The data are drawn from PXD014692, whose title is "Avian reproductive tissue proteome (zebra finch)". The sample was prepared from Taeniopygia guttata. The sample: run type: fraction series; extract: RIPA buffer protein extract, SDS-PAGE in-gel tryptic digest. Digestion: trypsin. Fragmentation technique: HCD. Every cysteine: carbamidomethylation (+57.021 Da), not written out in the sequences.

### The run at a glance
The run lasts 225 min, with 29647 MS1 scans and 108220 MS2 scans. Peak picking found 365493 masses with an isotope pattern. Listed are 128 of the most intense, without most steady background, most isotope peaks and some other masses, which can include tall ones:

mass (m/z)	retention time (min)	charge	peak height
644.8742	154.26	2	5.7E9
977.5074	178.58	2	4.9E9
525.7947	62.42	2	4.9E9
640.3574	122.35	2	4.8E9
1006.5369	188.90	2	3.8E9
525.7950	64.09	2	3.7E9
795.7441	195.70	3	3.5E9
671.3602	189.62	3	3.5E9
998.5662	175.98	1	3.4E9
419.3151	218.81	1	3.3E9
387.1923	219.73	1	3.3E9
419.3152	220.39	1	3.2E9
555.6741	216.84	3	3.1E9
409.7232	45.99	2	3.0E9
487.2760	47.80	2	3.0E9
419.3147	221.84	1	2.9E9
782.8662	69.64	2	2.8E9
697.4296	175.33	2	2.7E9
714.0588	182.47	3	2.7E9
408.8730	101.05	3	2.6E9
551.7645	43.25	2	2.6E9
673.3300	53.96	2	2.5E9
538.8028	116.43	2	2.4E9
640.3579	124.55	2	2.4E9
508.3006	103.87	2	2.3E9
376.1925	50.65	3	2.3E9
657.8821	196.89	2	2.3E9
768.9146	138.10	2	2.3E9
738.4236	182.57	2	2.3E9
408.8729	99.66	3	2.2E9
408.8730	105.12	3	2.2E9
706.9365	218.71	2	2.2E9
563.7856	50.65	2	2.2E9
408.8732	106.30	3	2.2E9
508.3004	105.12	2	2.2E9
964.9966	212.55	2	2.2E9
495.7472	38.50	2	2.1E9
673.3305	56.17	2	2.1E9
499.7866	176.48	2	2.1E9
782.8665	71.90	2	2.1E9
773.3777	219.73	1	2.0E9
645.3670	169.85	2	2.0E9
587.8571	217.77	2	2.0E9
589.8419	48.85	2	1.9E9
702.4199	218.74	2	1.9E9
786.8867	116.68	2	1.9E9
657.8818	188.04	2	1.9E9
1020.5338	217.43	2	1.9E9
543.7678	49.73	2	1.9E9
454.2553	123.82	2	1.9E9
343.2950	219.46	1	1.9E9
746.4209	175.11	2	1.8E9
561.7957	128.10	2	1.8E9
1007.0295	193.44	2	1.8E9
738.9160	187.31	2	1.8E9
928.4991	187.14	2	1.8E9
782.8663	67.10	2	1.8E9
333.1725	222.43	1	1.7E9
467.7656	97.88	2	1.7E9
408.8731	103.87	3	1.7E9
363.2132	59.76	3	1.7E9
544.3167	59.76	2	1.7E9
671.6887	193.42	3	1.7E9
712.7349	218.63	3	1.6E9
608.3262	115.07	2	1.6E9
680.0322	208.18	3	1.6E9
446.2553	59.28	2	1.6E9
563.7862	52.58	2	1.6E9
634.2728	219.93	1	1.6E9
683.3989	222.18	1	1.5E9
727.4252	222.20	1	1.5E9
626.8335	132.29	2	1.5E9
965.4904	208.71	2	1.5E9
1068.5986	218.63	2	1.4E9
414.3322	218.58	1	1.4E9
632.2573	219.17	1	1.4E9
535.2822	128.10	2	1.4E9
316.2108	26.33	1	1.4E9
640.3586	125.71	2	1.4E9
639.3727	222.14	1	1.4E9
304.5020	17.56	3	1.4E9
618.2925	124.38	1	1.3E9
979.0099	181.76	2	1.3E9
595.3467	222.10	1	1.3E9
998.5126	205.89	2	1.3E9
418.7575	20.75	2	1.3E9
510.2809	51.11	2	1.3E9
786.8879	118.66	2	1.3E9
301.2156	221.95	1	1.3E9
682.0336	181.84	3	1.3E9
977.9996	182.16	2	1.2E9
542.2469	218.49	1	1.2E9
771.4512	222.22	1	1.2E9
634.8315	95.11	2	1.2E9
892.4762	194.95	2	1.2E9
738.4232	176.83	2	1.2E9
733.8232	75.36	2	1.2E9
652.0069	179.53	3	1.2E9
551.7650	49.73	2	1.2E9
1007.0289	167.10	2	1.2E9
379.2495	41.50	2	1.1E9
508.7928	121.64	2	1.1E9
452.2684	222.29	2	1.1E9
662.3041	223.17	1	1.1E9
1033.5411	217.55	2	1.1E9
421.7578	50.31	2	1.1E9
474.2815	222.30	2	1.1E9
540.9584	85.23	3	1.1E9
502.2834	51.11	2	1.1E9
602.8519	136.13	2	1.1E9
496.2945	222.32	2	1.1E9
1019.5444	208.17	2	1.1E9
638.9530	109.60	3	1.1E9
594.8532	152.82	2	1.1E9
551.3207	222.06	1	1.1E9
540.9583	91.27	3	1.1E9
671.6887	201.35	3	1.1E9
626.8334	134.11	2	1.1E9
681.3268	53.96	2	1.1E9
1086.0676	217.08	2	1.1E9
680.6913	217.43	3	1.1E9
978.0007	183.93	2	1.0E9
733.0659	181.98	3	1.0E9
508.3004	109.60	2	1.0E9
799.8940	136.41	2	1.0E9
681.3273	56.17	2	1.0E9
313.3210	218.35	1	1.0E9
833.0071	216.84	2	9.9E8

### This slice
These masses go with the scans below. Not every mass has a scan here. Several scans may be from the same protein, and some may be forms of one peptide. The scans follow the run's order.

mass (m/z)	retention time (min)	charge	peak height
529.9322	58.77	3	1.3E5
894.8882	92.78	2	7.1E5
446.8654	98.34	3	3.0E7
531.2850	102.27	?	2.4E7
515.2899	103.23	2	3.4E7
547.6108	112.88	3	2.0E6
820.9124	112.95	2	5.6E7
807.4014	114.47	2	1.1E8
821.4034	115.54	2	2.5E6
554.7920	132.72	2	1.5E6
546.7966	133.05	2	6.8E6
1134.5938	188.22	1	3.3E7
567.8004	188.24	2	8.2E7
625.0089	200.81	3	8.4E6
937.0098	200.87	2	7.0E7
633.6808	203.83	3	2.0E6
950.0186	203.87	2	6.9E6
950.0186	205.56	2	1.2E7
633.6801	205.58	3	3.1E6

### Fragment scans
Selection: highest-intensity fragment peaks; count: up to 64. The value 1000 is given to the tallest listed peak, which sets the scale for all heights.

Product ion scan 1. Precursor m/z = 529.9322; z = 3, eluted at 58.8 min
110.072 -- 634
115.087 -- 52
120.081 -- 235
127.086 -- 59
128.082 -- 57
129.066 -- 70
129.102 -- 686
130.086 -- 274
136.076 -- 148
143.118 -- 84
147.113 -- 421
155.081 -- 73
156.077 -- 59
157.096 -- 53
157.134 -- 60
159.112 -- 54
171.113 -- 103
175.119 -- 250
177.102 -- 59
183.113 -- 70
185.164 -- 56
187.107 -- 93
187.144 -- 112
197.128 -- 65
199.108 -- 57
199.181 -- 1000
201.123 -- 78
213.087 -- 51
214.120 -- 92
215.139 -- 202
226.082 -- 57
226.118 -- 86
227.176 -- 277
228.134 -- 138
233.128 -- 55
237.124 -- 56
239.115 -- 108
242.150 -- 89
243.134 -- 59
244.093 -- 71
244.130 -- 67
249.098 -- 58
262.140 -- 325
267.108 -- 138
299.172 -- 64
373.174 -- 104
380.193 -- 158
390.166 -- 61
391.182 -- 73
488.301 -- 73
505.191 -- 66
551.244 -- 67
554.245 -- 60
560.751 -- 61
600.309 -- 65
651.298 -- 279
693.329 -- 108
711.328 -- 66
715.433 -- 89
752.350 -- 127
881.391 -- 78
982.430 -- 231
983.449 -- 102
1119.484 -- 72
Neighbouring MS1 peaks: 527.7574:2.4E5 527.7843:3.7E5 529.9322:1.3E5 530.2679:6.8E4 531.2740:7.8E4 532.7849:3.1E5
Interpreted peaks: y1+ 147.113, y2+ 262.140, y3+ 391.182, y4+ 554.245, y5+ 651.298, y6+ 752.350, y7+ 881.391, y8+ 982.430, b2+ 227.176, y1-H2O+ 129.102, y1-NH3+ 130.086, y2-H2O+ 244.130, y3-H2O+ 373.174, y9-H2O++ 551.244, a2+ 199.181, internal-TP-CO 171.113, internal-TP 199.108, internal-LE-CO 215.139, internal-HT 239.115, internal-LE 243.134, internal-EH-H2O 249.098, internal-EH 267.108, internal-LEH 380.193, internal-PYE 390.166, internal-PYED 505.191, Imm-H 110.072, Imm-Y 136.076
Best hit: LLLEHTETPYEDK (99%)

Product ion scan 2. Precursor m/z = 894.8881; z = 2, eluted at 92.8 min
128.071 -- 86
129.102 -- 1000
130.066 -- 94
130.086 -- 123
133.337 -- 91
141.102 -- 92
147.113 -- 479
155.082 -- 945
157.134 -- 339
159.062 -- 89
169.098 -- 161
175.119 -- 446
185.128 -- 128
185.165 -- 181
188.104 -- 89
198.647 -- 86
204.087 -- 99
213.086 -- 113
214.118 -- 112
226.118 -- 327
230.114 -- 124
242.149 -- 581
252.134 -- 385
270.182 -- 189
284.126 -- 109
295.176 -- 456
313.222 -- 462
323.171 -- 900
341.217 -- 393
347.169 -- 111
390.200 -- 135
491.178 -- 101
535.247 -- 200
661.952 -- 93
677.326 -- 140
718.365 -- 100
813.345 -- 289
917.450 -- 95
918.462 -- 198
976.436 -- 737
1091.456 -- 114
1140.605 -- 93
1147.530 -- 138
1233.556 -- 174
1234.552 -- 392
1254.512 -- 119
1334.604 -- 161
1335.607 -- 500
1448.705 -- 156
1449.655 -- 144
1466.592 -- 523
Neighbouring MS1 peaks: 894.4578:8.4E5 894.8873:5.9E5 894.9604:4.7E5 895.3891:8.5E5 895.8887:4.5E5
Interpreted peaks: y1+ 147.113, y3+ 390.200, y5+ 677.326, y8+ 976.436, y9+ 1091.456, y10+ 1254.512, y12+ 1466.592, b2+ 155.082, b3+ 252.134, b4+ 323.171, b6+ 535.247, b8+ 813.345, y1-H2O+ 129.102, y1-NH3+ 130.086, a4+ 295.176, internal-GPA 226.118, internal-APD 284.126, internal-PDYD 491.178
Best hit: PGPAPDYDPSDWTNEK (99%)

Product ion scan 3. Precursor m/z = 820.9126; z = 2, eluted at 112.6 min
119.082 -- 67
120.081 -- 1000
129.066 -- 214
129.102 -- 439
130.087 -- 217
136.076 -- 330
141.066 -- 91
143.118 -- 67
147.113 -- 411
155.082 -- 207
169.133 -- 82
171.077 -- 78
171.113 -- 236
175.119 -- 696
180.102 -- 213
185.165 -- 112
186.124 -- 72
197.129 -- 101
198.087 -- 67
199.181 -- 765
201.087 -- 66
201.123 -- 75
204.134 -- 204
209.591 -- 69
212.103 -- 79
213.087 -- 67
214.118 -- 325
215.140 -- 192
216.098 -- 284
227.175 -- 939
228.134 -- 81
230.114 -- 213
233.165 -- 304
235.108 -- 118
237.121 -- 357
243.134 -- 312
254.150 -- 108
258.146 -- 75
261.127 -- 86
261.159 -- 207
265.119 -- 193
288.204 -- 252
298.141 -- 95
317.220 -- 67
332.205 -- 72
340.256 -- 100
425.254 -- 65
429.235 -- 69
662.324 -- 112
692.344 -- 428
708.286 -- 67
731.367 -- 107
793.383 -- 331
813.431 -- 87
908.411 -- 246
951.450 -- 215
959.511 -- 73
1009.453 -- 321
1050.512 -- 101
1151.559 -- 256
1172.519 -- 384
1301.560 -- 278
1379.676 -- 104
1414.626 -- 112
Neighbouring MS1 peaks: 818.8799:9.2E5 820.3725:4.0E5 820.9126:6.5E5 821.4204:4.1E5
Interpreted peaks: y1+ 175.119, y5+ 692.344, y6+ 793.383, y7+ 908.411, y8+ 1009.453, y9+ 1172.519, y10+ 1301.560, b2+ 227.175, b3+ 340.256, a2+ 199.181, Imm-Y 136.076
Best hit: LLLEYTDTPYQER (99%)

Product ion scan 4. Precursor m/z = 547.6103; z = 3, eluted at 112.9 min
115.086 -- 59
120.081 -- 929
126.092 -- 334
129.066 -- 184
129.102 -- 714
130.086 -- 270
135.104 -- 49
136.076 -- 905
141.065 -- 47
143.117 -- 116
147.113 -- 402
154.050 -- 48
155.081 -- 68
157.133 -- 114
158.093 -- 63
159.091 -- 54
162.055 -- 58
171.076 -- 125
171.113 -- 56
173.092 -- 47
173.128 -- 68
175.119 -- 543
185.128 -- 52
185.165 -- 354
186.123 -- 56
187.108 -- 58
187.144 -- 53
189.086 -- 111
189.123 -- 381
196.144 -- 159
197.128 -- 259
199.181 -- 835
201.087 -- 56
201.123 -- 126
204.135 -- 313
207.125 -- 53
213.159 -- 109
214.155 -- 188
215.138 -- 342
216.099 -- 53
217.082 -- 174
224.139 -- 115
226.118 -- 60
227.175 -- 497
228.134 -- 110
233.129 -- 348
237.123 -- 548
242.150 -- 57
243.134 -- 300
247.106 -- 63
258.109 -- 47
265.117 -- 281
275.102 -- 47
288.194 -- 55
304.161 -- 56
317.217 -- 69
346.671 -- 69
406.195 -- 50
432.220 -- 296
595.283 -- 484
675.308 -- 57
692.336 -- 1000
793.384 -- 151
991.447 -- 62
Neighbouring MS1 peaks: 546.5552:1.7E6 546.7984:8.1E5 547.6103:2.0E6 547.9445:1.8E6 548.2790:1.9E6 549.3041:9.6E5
The same neutral mass as scan 3, at another charge and at about the same time. Recurring here: that scan's b2+, y1+, y5+ and y6+.
Interpreted peaks: y1+ 175.119, y2+ 304.161, y3+ 432.220, y4+ 595.283, y5+ 692.336, y5++ 346.671, y6+ 793.384, b2+ 227.175, y1-NH3+ 158.093, y5-NH3+ 675.308, y8-H2O+ 991.447, a2+ 199.181, internal-LEY 406.195, Imm-Y 136.076
Best hit: LLLEYTDTPYQER (99%)

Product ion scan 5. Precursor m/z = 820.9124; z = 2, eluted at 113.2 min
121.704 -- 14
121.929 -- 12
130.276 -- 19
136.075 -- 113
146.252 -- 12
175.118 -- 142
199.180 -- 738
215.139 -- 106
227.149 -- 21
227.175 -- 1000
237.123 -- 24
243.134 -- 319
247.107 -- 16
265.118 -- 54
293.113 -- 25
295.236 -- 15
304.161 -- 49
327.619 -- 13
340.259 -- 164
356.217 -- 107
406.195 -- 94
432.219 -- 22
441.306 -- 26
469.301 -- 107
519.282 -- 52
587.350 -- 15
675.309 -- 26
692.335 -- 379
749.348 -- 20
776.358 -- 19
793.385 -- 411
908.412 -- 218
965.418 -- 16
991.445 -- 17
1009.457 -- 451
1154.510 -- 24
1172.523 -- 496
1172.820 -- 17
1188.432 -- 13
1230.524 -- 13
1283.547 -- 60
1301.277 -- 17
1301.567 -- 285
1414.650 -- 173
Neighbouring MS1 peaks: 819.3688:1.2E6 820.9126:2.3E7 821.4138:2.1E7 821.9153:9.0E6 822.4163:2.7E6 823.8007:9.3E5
The same precursor as scan 3. Recurring here: scan 3's b3+, y1+, y5+, y6+, y7+, y8+, y9+ and y10+.
Interpreted peaks: y1+ 175.118, y2+ 304.161, y3+ 432.219, y5+ 692.335, y6+ 793.385, y7+ 908.412, y8+ 1009.457, y9+ 1172.523, y10+ 1301.567, y11+ 1414.650, b2+ 227.175, b3+ 340.259, b4+ 469.301, y5-NH3+ 675.309, y6-NH3+ 776.358, y8-H2O+ 991.445, y9-H2O+ 1154.510, y10-H2O+ 1283.547, a2+ 199.180, a4+ 441.306, internal-LE-CO 215.139, internal-YT-CO 237.123, internal-LE 243.134, internal-YT-H2O 247.107, internal-YT 265.118, internal-EY 293.113, internal-LLE 356.217, internal-LEY 406.195, internal-LLEY 519.282, Imm-Y 136.075
Best hit: LLLEYTDTPYQER (99%)

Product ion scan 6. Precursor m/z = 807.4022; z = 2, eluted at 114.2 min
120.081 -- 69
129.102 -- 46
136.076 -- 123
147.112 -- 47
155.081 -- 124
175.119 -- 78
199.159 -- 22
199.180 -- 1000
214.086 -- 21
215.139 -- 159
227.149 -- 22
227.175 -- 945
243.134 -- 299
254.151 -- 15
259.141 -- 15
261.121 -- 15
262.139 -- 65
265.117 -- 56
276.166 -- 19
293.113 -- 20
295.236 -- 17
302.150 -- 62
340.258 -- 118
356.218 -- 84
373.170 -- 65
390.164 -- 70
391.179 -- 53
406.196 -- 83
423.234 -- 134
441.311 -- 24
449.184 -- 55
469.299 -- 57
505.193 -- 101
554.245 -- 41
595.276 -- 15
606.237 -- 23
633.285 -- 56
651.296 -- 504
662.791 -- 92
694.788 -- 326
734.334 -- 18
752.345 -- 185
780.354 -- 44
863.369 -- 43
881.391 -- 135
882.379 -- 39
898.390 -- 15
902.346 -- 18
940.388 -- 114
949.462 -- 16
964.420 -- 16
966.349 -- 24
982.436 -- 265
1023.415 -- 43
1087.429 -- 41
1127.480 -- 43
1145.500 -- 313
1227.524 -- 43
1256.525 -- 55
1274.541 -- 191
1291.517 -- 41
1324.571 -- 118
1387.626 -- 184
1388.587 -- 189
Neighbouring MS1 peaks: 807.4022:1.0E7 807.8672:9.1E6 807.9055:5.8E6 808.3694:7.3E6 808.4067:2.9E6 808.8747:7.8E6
Interpreted peaks: y1+ 147.112, y2+ 262.139, y3+ 391.179, y4+ 554.245, y5+ 651.296, y6+ 752.345, y7+ 881.391, y8+ 982.436, y9+ 1145.500, y10+ 1274.541, y11+ 1387.626, b2+ 227.175, b3+ 340.258, b4+ 469.299, y1-H2O+ 129.102, y3-H2O+ 373.170, y5-H2O+ 633.285, y6-H2O+ 734.334, y7-H2O+ 863.369, y8-H2O+ 964.420, y9-H2O+ 1127.480, y10-H2O+ 1256.525, a2+ 199.180, internal-LE-CO 215.139, internal-LE 243.134, internal-PY 261.121, internal-YT 265.117, internal-EY 293.113, internal-LLE 356.218, internal-PYE 390.164, internal-LEY 406.196, internal-PYED 505.193, Imm-Y 136.076
Best hit: LLLEYTETPYEDK (99%)
Probable second peptide in the scan: IIPGFM(ox)CQGGDFTR, 2+, precursor 807.88. Ions: y1+ 175.119, y2+ 276.166, y3+ 423.234, y8+ 940.388, y9+ 1087.429, y11+ 1291.517

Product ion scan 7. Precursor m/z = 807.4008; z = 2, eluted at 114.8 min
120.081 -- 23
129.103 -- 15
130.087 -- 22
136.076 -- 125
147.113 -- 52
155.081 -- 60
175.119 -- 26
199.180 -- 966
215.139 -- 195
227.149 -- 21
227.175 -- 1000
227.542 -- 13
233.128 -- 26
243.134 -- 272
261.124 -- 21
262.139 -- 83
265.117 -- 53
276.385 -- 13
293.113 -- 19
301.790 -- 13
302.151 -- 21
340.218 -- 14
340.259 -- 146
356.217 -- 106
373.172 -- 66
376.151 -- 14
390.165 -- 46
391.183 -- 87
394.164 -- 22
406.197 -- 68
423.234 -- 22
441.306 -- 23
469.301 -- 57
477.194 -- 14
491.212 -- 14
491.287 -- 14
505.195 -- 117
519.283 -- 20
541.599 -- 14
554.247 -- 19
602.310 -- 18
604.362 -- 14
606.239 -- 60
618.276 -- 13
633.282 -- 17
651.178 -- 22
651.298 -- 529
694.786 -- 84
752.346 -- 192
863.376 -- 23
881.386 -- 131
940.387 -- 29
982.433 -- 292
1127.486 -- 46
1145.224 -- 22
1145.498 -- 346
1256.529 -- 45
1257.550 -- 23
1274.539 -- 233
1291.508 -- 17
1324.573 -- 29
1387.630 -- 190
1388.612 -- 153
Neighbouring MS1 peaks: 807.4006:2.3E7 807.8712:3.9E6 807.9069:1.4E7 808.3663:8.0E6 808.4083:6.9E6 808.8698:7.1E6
The same precursor as scan 6. Shared peaks include that scan's y4+, y5+, y6+, y7+, y8+, y9+, y10+ and y11+.
Interpreted peaks: y1+ 147.113, y2+ 262.139, y3+ 391.183, y4+ 554.247, y5+ 651.298, y6+ 752.346, y7+ 881.386, y8+ 982.433, y9+ 1145.498, y10+ 1274.539, y11+ 1387.630, b2+ 227.175, b3+ 340.259, b4+ 469.301, y1-H2O+ 129.103, y1-NH3+ 130.087, y3-H2O+ 373.172, y5-H2O+ 633.282, y7-H2O+ 863.376, y9-H2O+ 1127.486, y10-H2O+ 1256.529, a2+ 199.180, a4+ 441.306, internal-LE-CO 215.139, internal-PY-CO 233.128, internal-LE 243.134, internal-PY 261.124, internal-YT 265.117, internal-EY 293.113, internal-LLE 356.217, internal-PYE 390.165, internal-LEY 406.197, internal-ETPY 491.212, internal-PYED 505.195, internal-LLEY 519.283, Imm-Y 136.076
Best hit: LLLEYTETPYEDK (99%)

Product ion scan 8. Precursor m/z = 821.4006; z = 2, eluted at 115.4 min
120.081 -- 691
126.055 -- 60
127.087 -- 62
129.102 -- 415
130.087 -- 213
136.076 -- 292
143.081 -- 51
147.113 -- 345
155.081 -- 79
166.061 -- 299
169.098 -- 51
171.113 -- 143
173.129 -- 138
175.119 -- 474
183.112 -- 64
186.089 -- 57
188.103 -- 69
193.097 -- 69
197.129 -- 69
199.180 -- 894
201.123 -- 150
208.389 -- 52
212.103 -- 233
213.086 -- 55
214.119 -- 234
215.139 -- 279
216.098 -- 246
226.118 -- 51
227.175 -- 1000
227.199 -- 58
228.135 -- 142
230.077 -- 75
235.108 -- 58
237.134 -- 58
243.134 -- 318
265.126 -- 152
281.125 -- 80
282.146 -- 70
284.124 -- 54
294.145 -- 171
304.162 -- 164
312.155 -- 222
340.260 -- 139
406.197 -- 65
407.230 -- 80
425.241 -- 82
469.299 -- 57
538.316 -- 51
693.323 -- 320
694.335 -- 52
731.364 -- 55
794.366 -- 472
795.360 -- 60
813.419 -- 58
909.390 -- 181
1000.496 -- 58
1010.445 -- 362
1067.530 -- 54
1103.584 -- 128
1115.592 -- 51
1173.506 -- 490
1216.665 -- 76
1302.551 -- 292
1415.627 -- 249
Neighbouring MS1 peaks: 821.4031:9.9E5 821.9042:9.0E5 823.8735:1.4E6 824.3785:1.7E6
Against scan 3, the neutral mass is about 0.98 Da heavier. Shared peaks include that scan's b2+, b3+ and y1+. Shifted by that mass: scan 3's y5+ to 693.323, y6+ to 794.366, y7+ to 909.390, y8+ to 1010.445, y9+ to 1173.506.
Interpreted peaks: y1+ 175.119, y2+ 304.162, y5+ 693.323, y6+ 794.366, y7+ 909.390, y8+ 1010.445, y9+ 1173.506, y10+ 1302.551, y11+ 1415.627, b2+ 227.175, b3+ 340.260, b4+ 469.299, a2+ 199.180, internal-LE-CO 215.139, internal-LE 243.134, internal-LEY 406.197, Imm-Y 136.076
Best hit: LLLEYTDTPYQ(deam)ER (95%)

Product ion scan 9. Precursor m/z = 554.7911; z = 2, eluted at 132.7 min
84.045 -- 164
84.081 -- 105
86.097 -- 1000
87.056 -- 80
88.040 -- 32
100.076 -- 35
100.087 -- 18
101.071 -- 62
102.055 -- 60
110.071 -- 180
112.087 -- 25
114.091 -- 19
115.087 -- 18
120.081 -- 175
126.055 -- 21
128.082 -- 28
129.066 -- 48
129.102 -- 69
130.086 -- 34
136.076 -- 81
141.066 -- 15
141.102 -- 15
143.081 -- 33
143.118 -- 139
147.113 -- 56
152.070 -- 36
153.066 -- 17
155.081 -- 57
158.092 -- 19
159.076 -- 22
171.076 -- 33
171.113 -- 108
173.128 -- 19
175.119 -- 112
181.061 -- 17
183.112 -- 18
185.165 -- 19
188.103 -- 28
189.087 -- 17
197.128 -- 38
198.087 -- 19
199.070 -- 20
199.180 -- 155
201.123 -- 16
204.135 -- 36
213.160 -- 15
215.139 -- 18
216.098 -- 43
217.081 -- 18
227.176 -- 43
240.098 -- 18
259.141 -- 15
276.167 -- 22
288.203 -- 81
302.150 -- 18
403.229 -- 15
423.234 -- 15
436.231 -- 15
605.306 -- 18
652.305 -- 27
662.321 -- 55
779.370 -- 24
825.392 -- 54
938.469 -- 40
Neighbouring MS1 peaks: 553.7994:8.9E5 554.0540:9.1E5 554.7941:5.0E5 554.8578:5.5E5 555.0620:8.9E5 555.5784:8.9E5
Interpreted peaks: y1+ 175.119, y2+ 288.203, y3+ 403.229, y4+ 605.306, y6+ 825.392, y7+ 938.469, b2+ 171.113, y1-NH3+ 158.092, a2+ 143.118, internal-VL-CO 185.165, internal-VL 213.160, Imm-L/I 86.097, Imm-D 88.040, Imm-R-NH3 112.087, Imm-Y 136.076
Best hit: AVLGYW(ox)DIR (75%) or something unlisted (25%)

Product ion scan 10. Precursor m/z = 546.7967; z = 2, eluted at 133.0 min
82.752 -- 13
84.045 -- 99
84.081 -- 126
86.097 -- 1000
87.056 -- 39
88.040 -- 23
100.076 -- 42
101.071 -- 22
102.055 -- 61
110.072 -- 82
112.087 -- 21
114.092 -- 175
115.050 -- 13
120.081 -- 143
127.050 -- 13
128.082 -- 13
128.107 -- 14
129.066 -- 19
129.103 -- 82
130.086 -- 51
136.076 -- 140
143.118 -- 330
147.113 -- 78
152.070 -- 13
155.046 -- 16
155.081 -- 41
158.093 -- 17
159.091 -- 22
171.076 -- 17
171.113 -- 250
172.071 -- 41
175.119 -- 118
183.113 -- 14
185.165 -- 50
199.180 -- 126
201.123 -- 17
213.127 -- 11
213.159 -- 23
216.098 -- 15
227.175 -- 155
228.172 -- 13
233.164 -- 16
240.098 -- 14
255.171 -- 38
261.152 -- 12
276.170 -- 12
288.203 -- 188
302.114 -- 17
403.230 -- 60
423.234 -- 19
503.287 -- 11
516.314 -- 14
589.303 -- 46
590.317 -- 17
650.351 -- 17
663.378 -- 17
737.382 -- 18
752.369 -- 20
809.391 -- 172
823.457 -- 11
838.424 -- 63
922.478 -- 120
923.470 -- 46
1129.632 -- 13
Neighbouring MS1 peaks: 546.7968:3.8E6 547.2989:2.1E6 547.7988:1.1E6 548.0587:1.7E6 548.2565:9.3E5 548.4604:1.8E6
Interpreted peaks: y1+ 175.119, y2+ 288.203, y3+ 403.230, y5+ 752.369, y6+ 809.391, y7+ 922.478, b2+ 171.113, y1-NH3+ 158.093, a2+ 143.118, internal-VL-CO 185.165, internal-VL 213.159, internal-WD 302.114, Imm-L/I 86.097, Imm-D 88.040, Imm-R-NH3 112.087, Imm-Y 136.076, Imm-W 159.091
Best hit: AVLGYWDIR (99%)

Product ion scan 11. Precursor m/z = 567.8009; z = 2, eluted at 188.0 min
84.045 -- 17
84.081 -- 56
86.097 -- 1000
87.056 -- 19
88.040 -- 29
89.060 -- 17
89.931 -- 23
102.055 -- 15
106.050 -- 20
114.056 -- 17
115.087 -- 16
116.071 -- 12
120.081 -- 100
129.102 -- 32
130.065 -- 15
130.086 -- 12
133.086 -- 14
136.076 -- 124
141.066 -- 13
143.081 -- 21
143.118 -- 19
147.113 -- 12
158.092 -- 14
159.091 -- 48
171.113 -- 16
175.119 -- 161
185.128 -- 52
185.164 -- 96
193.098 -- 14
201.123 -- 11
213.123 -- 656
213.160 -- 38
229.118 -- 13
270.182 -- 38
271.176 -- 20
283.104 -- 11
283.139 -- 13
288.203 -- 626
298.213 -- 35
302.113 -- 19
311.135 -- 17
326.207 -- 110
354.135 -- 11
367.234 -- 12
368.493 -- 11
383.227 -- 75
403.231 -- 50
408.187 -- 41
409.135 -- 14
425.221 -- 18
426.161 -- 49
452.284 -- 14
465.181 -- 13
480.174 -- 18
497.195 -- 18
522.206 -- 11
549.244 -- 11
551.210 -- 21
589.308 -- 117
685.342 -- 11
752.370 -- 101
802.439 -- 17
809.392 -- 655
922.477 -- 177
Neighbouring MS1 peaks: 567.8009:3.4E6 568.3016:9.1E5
Relative to scan 10, the neutral mass is about 42.01 Da heavier. Shared peaks include that scan's y1+, y2+, y3+, y5+, y6+ and y7+. Moved by the same mass: scan 10's b2+ to 213.123.
Interpreted peaks: y1+ 175.119, y2+ 288.203, y3+ 403.231, y4+ 589.308, y5+ 752.370, y6+ 809.392, y7+ 922.477, b1+ 114.056, b2+ 213.123, b3+ 326.207, b4+ 383.227, y1-NH3+ 158.092, y2-NH3+ 271.176, a2+ 185.128, a3+ 298.213, internal-LG-CO 143.118, internal-LG 171.113, internal-VL-CO 185.164, internal-DI-CO 201.123, internal-VL 213.160, internal-DI 229.118, internal-VLG 270.182, internal-WD 302.113, Imm-L/I 86.097, Imm-D 88.040, Imm-Y 136.076, Imm-W 159.091
Best hit: (ac)-AVLGYWDIR (99%)

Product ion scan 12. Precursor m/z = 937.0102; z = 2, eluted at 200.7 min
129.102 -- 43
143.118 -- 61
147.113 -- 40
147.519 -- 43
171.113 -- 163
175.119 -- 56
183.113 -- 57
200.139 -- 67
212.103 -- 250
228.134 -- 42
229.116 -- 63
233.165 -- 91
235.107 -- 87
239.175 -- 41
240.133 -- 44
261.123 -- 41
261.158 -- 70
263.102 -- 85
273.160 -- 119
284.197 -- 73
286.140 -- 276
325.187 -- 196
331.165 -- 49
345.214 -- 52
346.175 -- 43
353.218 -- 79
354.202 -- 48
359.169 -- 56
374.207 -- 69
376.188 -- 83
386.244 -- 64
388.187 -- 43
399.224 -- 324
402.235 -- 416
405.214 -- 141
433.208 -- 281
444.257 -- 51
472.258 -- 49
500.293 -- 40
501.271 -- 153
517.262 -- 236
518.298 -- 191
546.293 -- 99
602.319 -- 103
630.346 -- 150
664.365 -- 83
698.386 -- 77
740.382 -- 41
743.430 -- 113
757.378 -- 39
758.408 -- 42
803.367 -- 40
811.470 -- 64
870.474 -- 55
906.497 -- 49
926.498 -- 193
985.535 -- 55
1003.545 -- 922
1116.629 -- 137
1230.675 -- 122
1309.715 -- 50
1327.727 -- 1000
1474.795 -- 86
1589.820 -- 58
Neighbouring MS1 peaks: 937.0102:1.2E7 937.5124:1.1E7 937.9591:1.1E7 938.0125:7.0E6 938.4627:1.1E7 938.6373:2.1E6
Interpreted peaks: y1+ 147.113, y3+ 345.214, y4+ 402.235, y5+ 517.262, y6+ 630.346, y7+ 743.430, y8+ 906.497, y9+ 1003.545, y10+ 1116.629, y11+ 1230.675, y12+ 1327.727, y12++ 664.365, y13+ 1474.795, y14+ 1589.820, b2+ 171.113, b3+ 284.197, b4+ 399.224, b5+ 546.293, b8+ 870.474, y1-H2O+ 129.102, y9-H2O+ 985.535, y12-H2O+ 1309.715, a2+ 143.118, a5+ 518.298, internal-NL-CO 200.139, internal-PN 212.103, internal-NL 228.134, internal-LD 229.116, internal-DF-CO 235.107, internal-PY 261.123, internal-DF 263.102, internal-GLD 286.140, internal-PNL 325.187, internal-FPN 359.169, internal-LPY 374.207, internal-LDF 376.188, internal-GLDF 433.208, internal-FPNL 472.258, internal-PYLID 602.319, internal-PNLPYL 698.386
Best hit: LGLDFPNLPYLIDGPTK (99%)

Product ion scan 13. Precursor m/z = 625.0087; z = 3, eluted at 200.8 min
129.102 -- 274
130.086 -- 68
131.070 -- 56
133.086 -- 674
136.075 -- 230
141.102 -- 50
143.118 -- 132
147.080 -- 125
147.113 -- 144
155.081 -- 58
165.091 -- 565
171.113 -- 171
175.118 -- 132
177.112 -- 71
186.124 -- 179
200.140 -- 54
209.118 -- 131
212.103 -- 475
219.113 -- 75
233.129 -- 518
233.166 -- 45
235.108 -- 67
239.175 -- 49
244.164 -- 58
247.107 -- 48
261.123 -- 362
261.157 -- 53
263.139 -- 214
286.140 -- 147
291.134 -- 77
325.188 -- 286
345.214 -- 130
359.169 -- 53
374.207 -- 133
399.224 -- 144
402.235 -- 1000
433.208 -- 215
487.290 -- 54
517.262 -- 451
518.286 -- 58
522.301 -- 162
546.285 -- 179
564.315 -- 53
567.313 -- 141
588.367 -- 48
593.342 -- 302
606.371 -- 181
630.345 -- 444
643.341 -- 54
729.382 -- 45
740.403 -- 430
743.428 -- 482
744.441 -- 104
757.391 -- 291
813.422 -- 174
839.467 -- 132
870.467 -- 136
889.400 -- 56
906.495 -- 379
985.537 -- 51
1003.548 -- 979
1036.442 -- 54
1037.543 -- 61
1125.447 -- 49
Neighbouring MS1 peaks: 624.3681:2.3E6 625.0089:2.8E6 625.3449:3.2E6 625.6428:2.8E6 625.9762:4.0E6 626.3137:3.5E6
Same neutral mass as scan 12, in a different charge state and at about the same time. The peaks in common include that scan's y1+, y3+, y4+, y5+, y6+, y7+, y8+ and y9+.
Interpreted peaks: y1+ 147.113, y3+ 345.214, y4+ 402.235, y5+ 517.262, y6+ 630.345, y7+ 743.428, y8+ 906.495, y9+ 1003.548, b2+ 171.113, b4+ 399.224, b6+ 643.341, b7+ 757.391, b8+ 870.467, y1-H2O+ 129.102, y1-NH3+ 130.086, y9-H2O+ 985.537, y13-NH3++ 729.382, a2+ 143.118, internal-GP 155.081, internal-PN 212.103, internal-PY-CO 233.129, internal-PY 261.123, internal-GLD 286.140, internal-PNL 325.188, internal-FPN 359.169, internal-LPY 374.207, internal-LPYL 487.290, Imm-Y 136.075
Best hit: LGLDFPNLPYLIDGPTK (99%)
Probable second peptide in the scan: FGVEQNVDM(ox)VFASFIR, 3+, precursor 625.64. Ions: y1+ 175.118, b4+ 433.208, y4+ 522.301, y5+ 593.342, b8+ 889.400, b9+ 1036.442

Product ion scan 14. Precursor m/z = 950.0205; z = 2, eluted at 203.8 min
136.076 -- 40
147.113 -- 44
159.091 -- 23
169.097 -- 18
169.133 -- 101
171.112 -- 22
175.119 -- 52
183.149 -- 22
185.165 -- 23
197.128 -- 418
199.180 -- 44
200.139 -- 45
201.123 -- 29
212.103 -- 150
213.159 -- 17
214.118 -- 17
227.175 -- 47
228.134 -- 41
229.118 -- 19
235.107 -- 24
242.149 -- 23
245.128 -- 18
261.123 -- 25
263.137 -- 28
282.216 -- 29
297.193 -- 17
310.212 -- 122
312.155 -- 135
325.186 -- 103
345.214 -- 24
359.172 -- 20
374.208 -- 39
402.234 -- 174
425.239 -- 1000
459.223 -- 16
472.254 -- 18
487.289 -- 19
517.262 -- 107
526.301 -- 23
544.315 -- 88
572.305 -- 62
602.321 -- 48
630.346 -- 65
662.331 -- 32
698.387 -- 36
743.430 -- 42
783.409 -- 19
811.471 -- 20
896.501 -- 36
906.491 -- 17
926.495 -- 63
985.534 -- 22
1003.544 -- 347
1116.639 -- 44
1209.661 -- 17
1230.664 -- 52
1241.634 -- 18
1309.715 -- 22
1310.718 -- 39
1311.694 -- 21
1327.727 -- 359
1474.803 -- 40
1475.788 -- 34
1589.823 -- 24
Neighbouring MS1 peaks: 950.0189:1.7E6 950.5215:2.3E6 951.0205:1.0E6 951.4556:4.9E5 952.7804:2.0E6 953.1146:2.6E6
Relative to scan 12, the neutral mass is about 26.02 Da heavier. Recurring here: that scan's y7+, y8+, y9+, y10+, y11+, y12+, y13+ and y14+. Moved by the same mass: that scan's b2+ to 197.128, b3+ to 310.212, b4+ to 425.239, b5+ to 572.305.
Interpreted peaks: y1+ 147.113, y3+ 345.214, y4+ 402.234, y5+ 517.262, y6+ 630.346, y7+ 743.430, y8+ 906.491, y9+ 1003.544, y10+ 1116.639, y11+ 1230.664, y12+ 1327.727, y13+ 1474.803, y14+ 1589.823, b2+ 197.128, b3+ 310.212, b4+ 425.239, b5+ 572.305, b7+ 783.409, y9-H2O+ 985.534, y12-H2O+ 1309.715, a2+ 169.133, a3+ 282.216, a5+ 544.315, internal-GL 171.112, internal-LI-CO 199.180, internal-NL-CO 200.139, internal-LD-CO 201.123, internal-PN 212.103, internal-LI 227.175, internal-NL 228.134, internal-LD 229.118, internal-FP 245.128, internal-PY 261.123, internal-PNL 325.186, internal-FPN 359.172, internal-LPY 374.208, internal-FPNL 472.254, internal-LPYL 487.289, internal-PYLID 602.321, internal-PNLPYL 698.387, Imm-Y 136.076
Best hit: (+26)-LGLDFPNLPYLIDGPTK (90%)

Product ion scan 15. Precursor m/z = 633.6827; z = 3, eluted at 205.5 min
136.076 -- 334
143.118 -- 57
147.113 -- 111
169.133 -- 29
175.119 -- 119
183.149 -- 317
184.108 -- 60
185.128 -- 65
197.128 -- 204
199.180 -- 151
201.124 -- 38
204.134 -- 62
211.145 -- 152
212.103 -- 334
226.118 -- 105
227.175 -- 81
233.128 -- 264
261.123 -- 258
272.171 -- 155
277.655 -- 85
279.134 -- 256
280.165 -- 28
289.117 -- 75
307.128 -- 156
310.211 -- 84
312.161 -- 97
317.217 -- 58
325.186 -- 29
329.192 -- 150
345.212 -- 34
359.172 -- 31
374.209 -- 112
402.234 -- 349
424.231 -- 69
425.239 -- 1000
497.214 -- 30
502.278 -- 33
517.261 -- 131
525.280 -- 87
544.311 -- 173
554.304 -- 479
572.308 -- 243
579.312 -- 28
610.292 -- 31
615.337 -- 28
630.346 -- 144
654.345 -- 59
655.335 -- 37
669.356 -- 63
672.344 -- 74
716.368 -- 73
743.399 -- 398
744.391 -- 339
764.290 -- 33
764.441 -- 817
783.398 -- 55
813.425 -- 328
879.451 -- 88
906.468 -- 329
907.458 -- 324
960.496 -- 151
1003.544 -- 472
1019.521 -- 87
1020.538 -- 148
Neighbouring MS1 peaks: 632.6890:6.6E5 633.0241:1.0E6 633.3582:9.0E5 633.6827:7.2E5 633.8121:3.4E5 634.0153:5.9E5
Same neutral mass as scan 14, in a different charge state, but 2 min later. Shared peaks include that scan's b5+, b7+, y1+, y3+, y4+, y5+, y6+ and y9+.
Interpreted peaks: y1+ 147.113, y3+ 345.212, y4+ 402.234, y5+ 517.261, y6+ 630.346, y9+ 1003.544, y9++ 502.278, b2+ 197.128, b3+ 310.211, b4+ 425.239, b5+ 572.308, b6+ 669.356, b7+ 783.398, a2+ 169.133, a5+ 544.311, internal-PNL 325.186, internal-FPN 359.172, internal-LPY 374.209, Imm-Y 136.076
Best hit: (+26)-LGLDFPNLPYLIDGPTK (90%)

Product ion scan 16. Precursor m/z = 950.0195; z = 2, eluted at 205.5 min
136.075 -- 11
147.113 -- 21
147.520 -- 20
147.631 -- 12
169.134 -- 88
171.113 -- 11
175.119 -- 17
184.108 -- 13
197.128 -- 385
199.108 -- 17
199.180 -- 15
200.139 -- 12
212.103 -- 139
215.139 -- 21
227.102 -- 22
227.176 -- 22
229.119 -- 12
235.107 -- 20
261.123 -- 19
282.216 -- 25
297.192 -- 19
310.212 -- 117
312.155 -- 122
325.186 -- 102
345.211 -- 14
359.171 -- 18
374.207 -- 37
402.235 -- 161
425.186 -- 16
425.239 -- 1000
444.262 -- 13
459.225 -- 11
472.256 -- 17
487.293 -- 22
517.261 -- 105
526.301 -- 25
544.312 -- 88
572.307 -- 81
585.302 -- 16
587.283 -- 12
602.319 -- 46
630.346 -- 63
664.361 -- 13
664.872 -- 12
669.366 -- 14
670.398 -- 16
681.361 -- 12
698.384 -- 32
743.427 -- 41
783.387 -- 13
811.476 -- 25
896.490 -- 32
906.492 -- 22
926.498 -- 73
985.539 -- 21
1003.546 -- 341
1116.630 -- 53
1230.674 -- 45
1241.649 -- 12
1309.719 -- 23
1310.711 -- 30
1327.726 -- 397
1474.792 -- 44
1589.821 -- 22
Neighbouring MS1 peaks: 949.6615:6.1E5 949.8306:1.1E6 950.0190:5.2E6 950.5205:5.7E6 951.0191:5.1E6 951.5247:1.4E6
Same neutral mass as scan 15, at another charge and at about the same time. Recurring here: scan 15's b5+, b6+, y1+, y3+, y4+, y5+, y6+ and y9+.
Interpreted peaks: y1+ 147.113, y3+ 345.211, y4+ 402.235, y5+ 517.261, y6+ 630.346, y7+ 743.427, y8+ 906.492, y9+ 1003.546, y10+ 1116.630, y11+ 1230.674, y12+ 1327.726, y12++ 664.361, y13+ 1474.792, y14+ 1589.821, b2+ 197.128, b3+ 310.212, b4+ 425.239, b5+ 572.307, b6+ 669.366, b8+ 896.490, y9-H2O+ 985.539, y12-H2O+ 1309.719, a2+ 169.134, a3+ 282.216, a5+ 544.312, internal-GL 171.113, internal-PN-CO 184.108, internal-PT 199.108, internal-LI-CO 199.180, internal-PN 212.103, internal-LI 227.176, internal-LD 229.119, internal-PY 261.123, internal-PNL 325.186, internal-FPN 359.171, internal-LPY 374.207, internal-FPNL 472.256, internal-LPYL 487.293, internal-PNLPY 585.302, internal-PYLID 602.319, internal-PNLPYL 698.384, Imm-Y 136.075, y12-H2O+ 13C 1310.711
Best hit: (+26)-LGLDFPNLPYLIDGPTK (90%)

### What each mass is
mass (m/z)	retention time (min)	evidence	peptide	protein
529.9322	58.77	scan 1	LLLEHTETPYEDK	Glutathione S-transferase (A0A674G974)
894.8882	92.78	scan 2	PGPAPDYDPSDWTNEK	a variant or close relative of Glutathione S-transferase (A0A674G974)
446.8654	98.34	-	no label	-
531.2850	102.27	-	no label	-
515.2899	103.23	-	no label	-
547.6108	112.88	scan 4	LLLEYTDTPYQER	a variant or close relative of Glutathione S-transferase (A0A674G974)
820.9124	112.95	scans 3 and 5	LLLEYTDTPYQER	a variant or close relative of Glutathione S-transferase (A0A674G974)
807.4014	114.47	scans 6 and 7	LLLEYTETPYEDK	a variant or close relative of Glutathione S-transferase (A0A674G974)
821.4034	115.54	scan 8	LLLEYTDTPYQ(deam)ER	a variant or close relative of Glutathione S-transferase (A0A674G974)
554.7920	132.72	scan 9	AVLGYW(ox)DIR (uncertain)	Glutathione S-transferase (A0A674G974), if the peptide is right
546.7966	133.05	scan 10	AVLGYWDIR	Glutathione S-transferase (A0A674G974)
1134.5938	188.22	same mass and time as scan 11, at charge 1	(ac)-AVLGYWDIR	Glutathione S-transferase (A0A674G974)
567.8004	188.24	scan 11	(ac)-AVLGYWDIR	Glutathione S-transferase (A0A674G974)
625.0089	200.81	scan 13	LGLDFPNLPYLIDGPTK	a variant or close relative of Glutathione S-transferase (A0A674G974)
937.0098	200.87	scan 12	LGLDFPNLPYLIDGPTK	a variant or close relative of Glutathione S-transferase (A0A674G974)
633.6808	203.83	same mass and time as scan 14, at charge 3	(+26)-LGLDFPNLPYLIDGPTK	a variant or close relative of Glutathione S-transferase (A0A674G974)
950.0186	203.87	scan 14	(+26)-LGLDFPNLPYLIDGPTK	a variant or close relative of Glutathione S-transferase (A0A674G974)
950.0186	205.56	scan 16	(+26)-LGLDFPNLPYLIDGPTK	a variant or close relative of Glutathione S-transferase (A0A674G974)
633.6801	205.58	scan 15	(+26)-LGLDFPNLPYLIDGPTK	a variant or close relative of Glutathione S-transferase (A0A674G974)

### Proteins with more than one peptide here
- Scans 1, 2, 3, 4, 5, 6, 7, 8, 10, 11, 12, 13, 14, 15 and 16: 6 peptides of Glutathione S-transferase (LOC115490595, A0A674G974) or of its close relatives. Scan 9 may belong here too.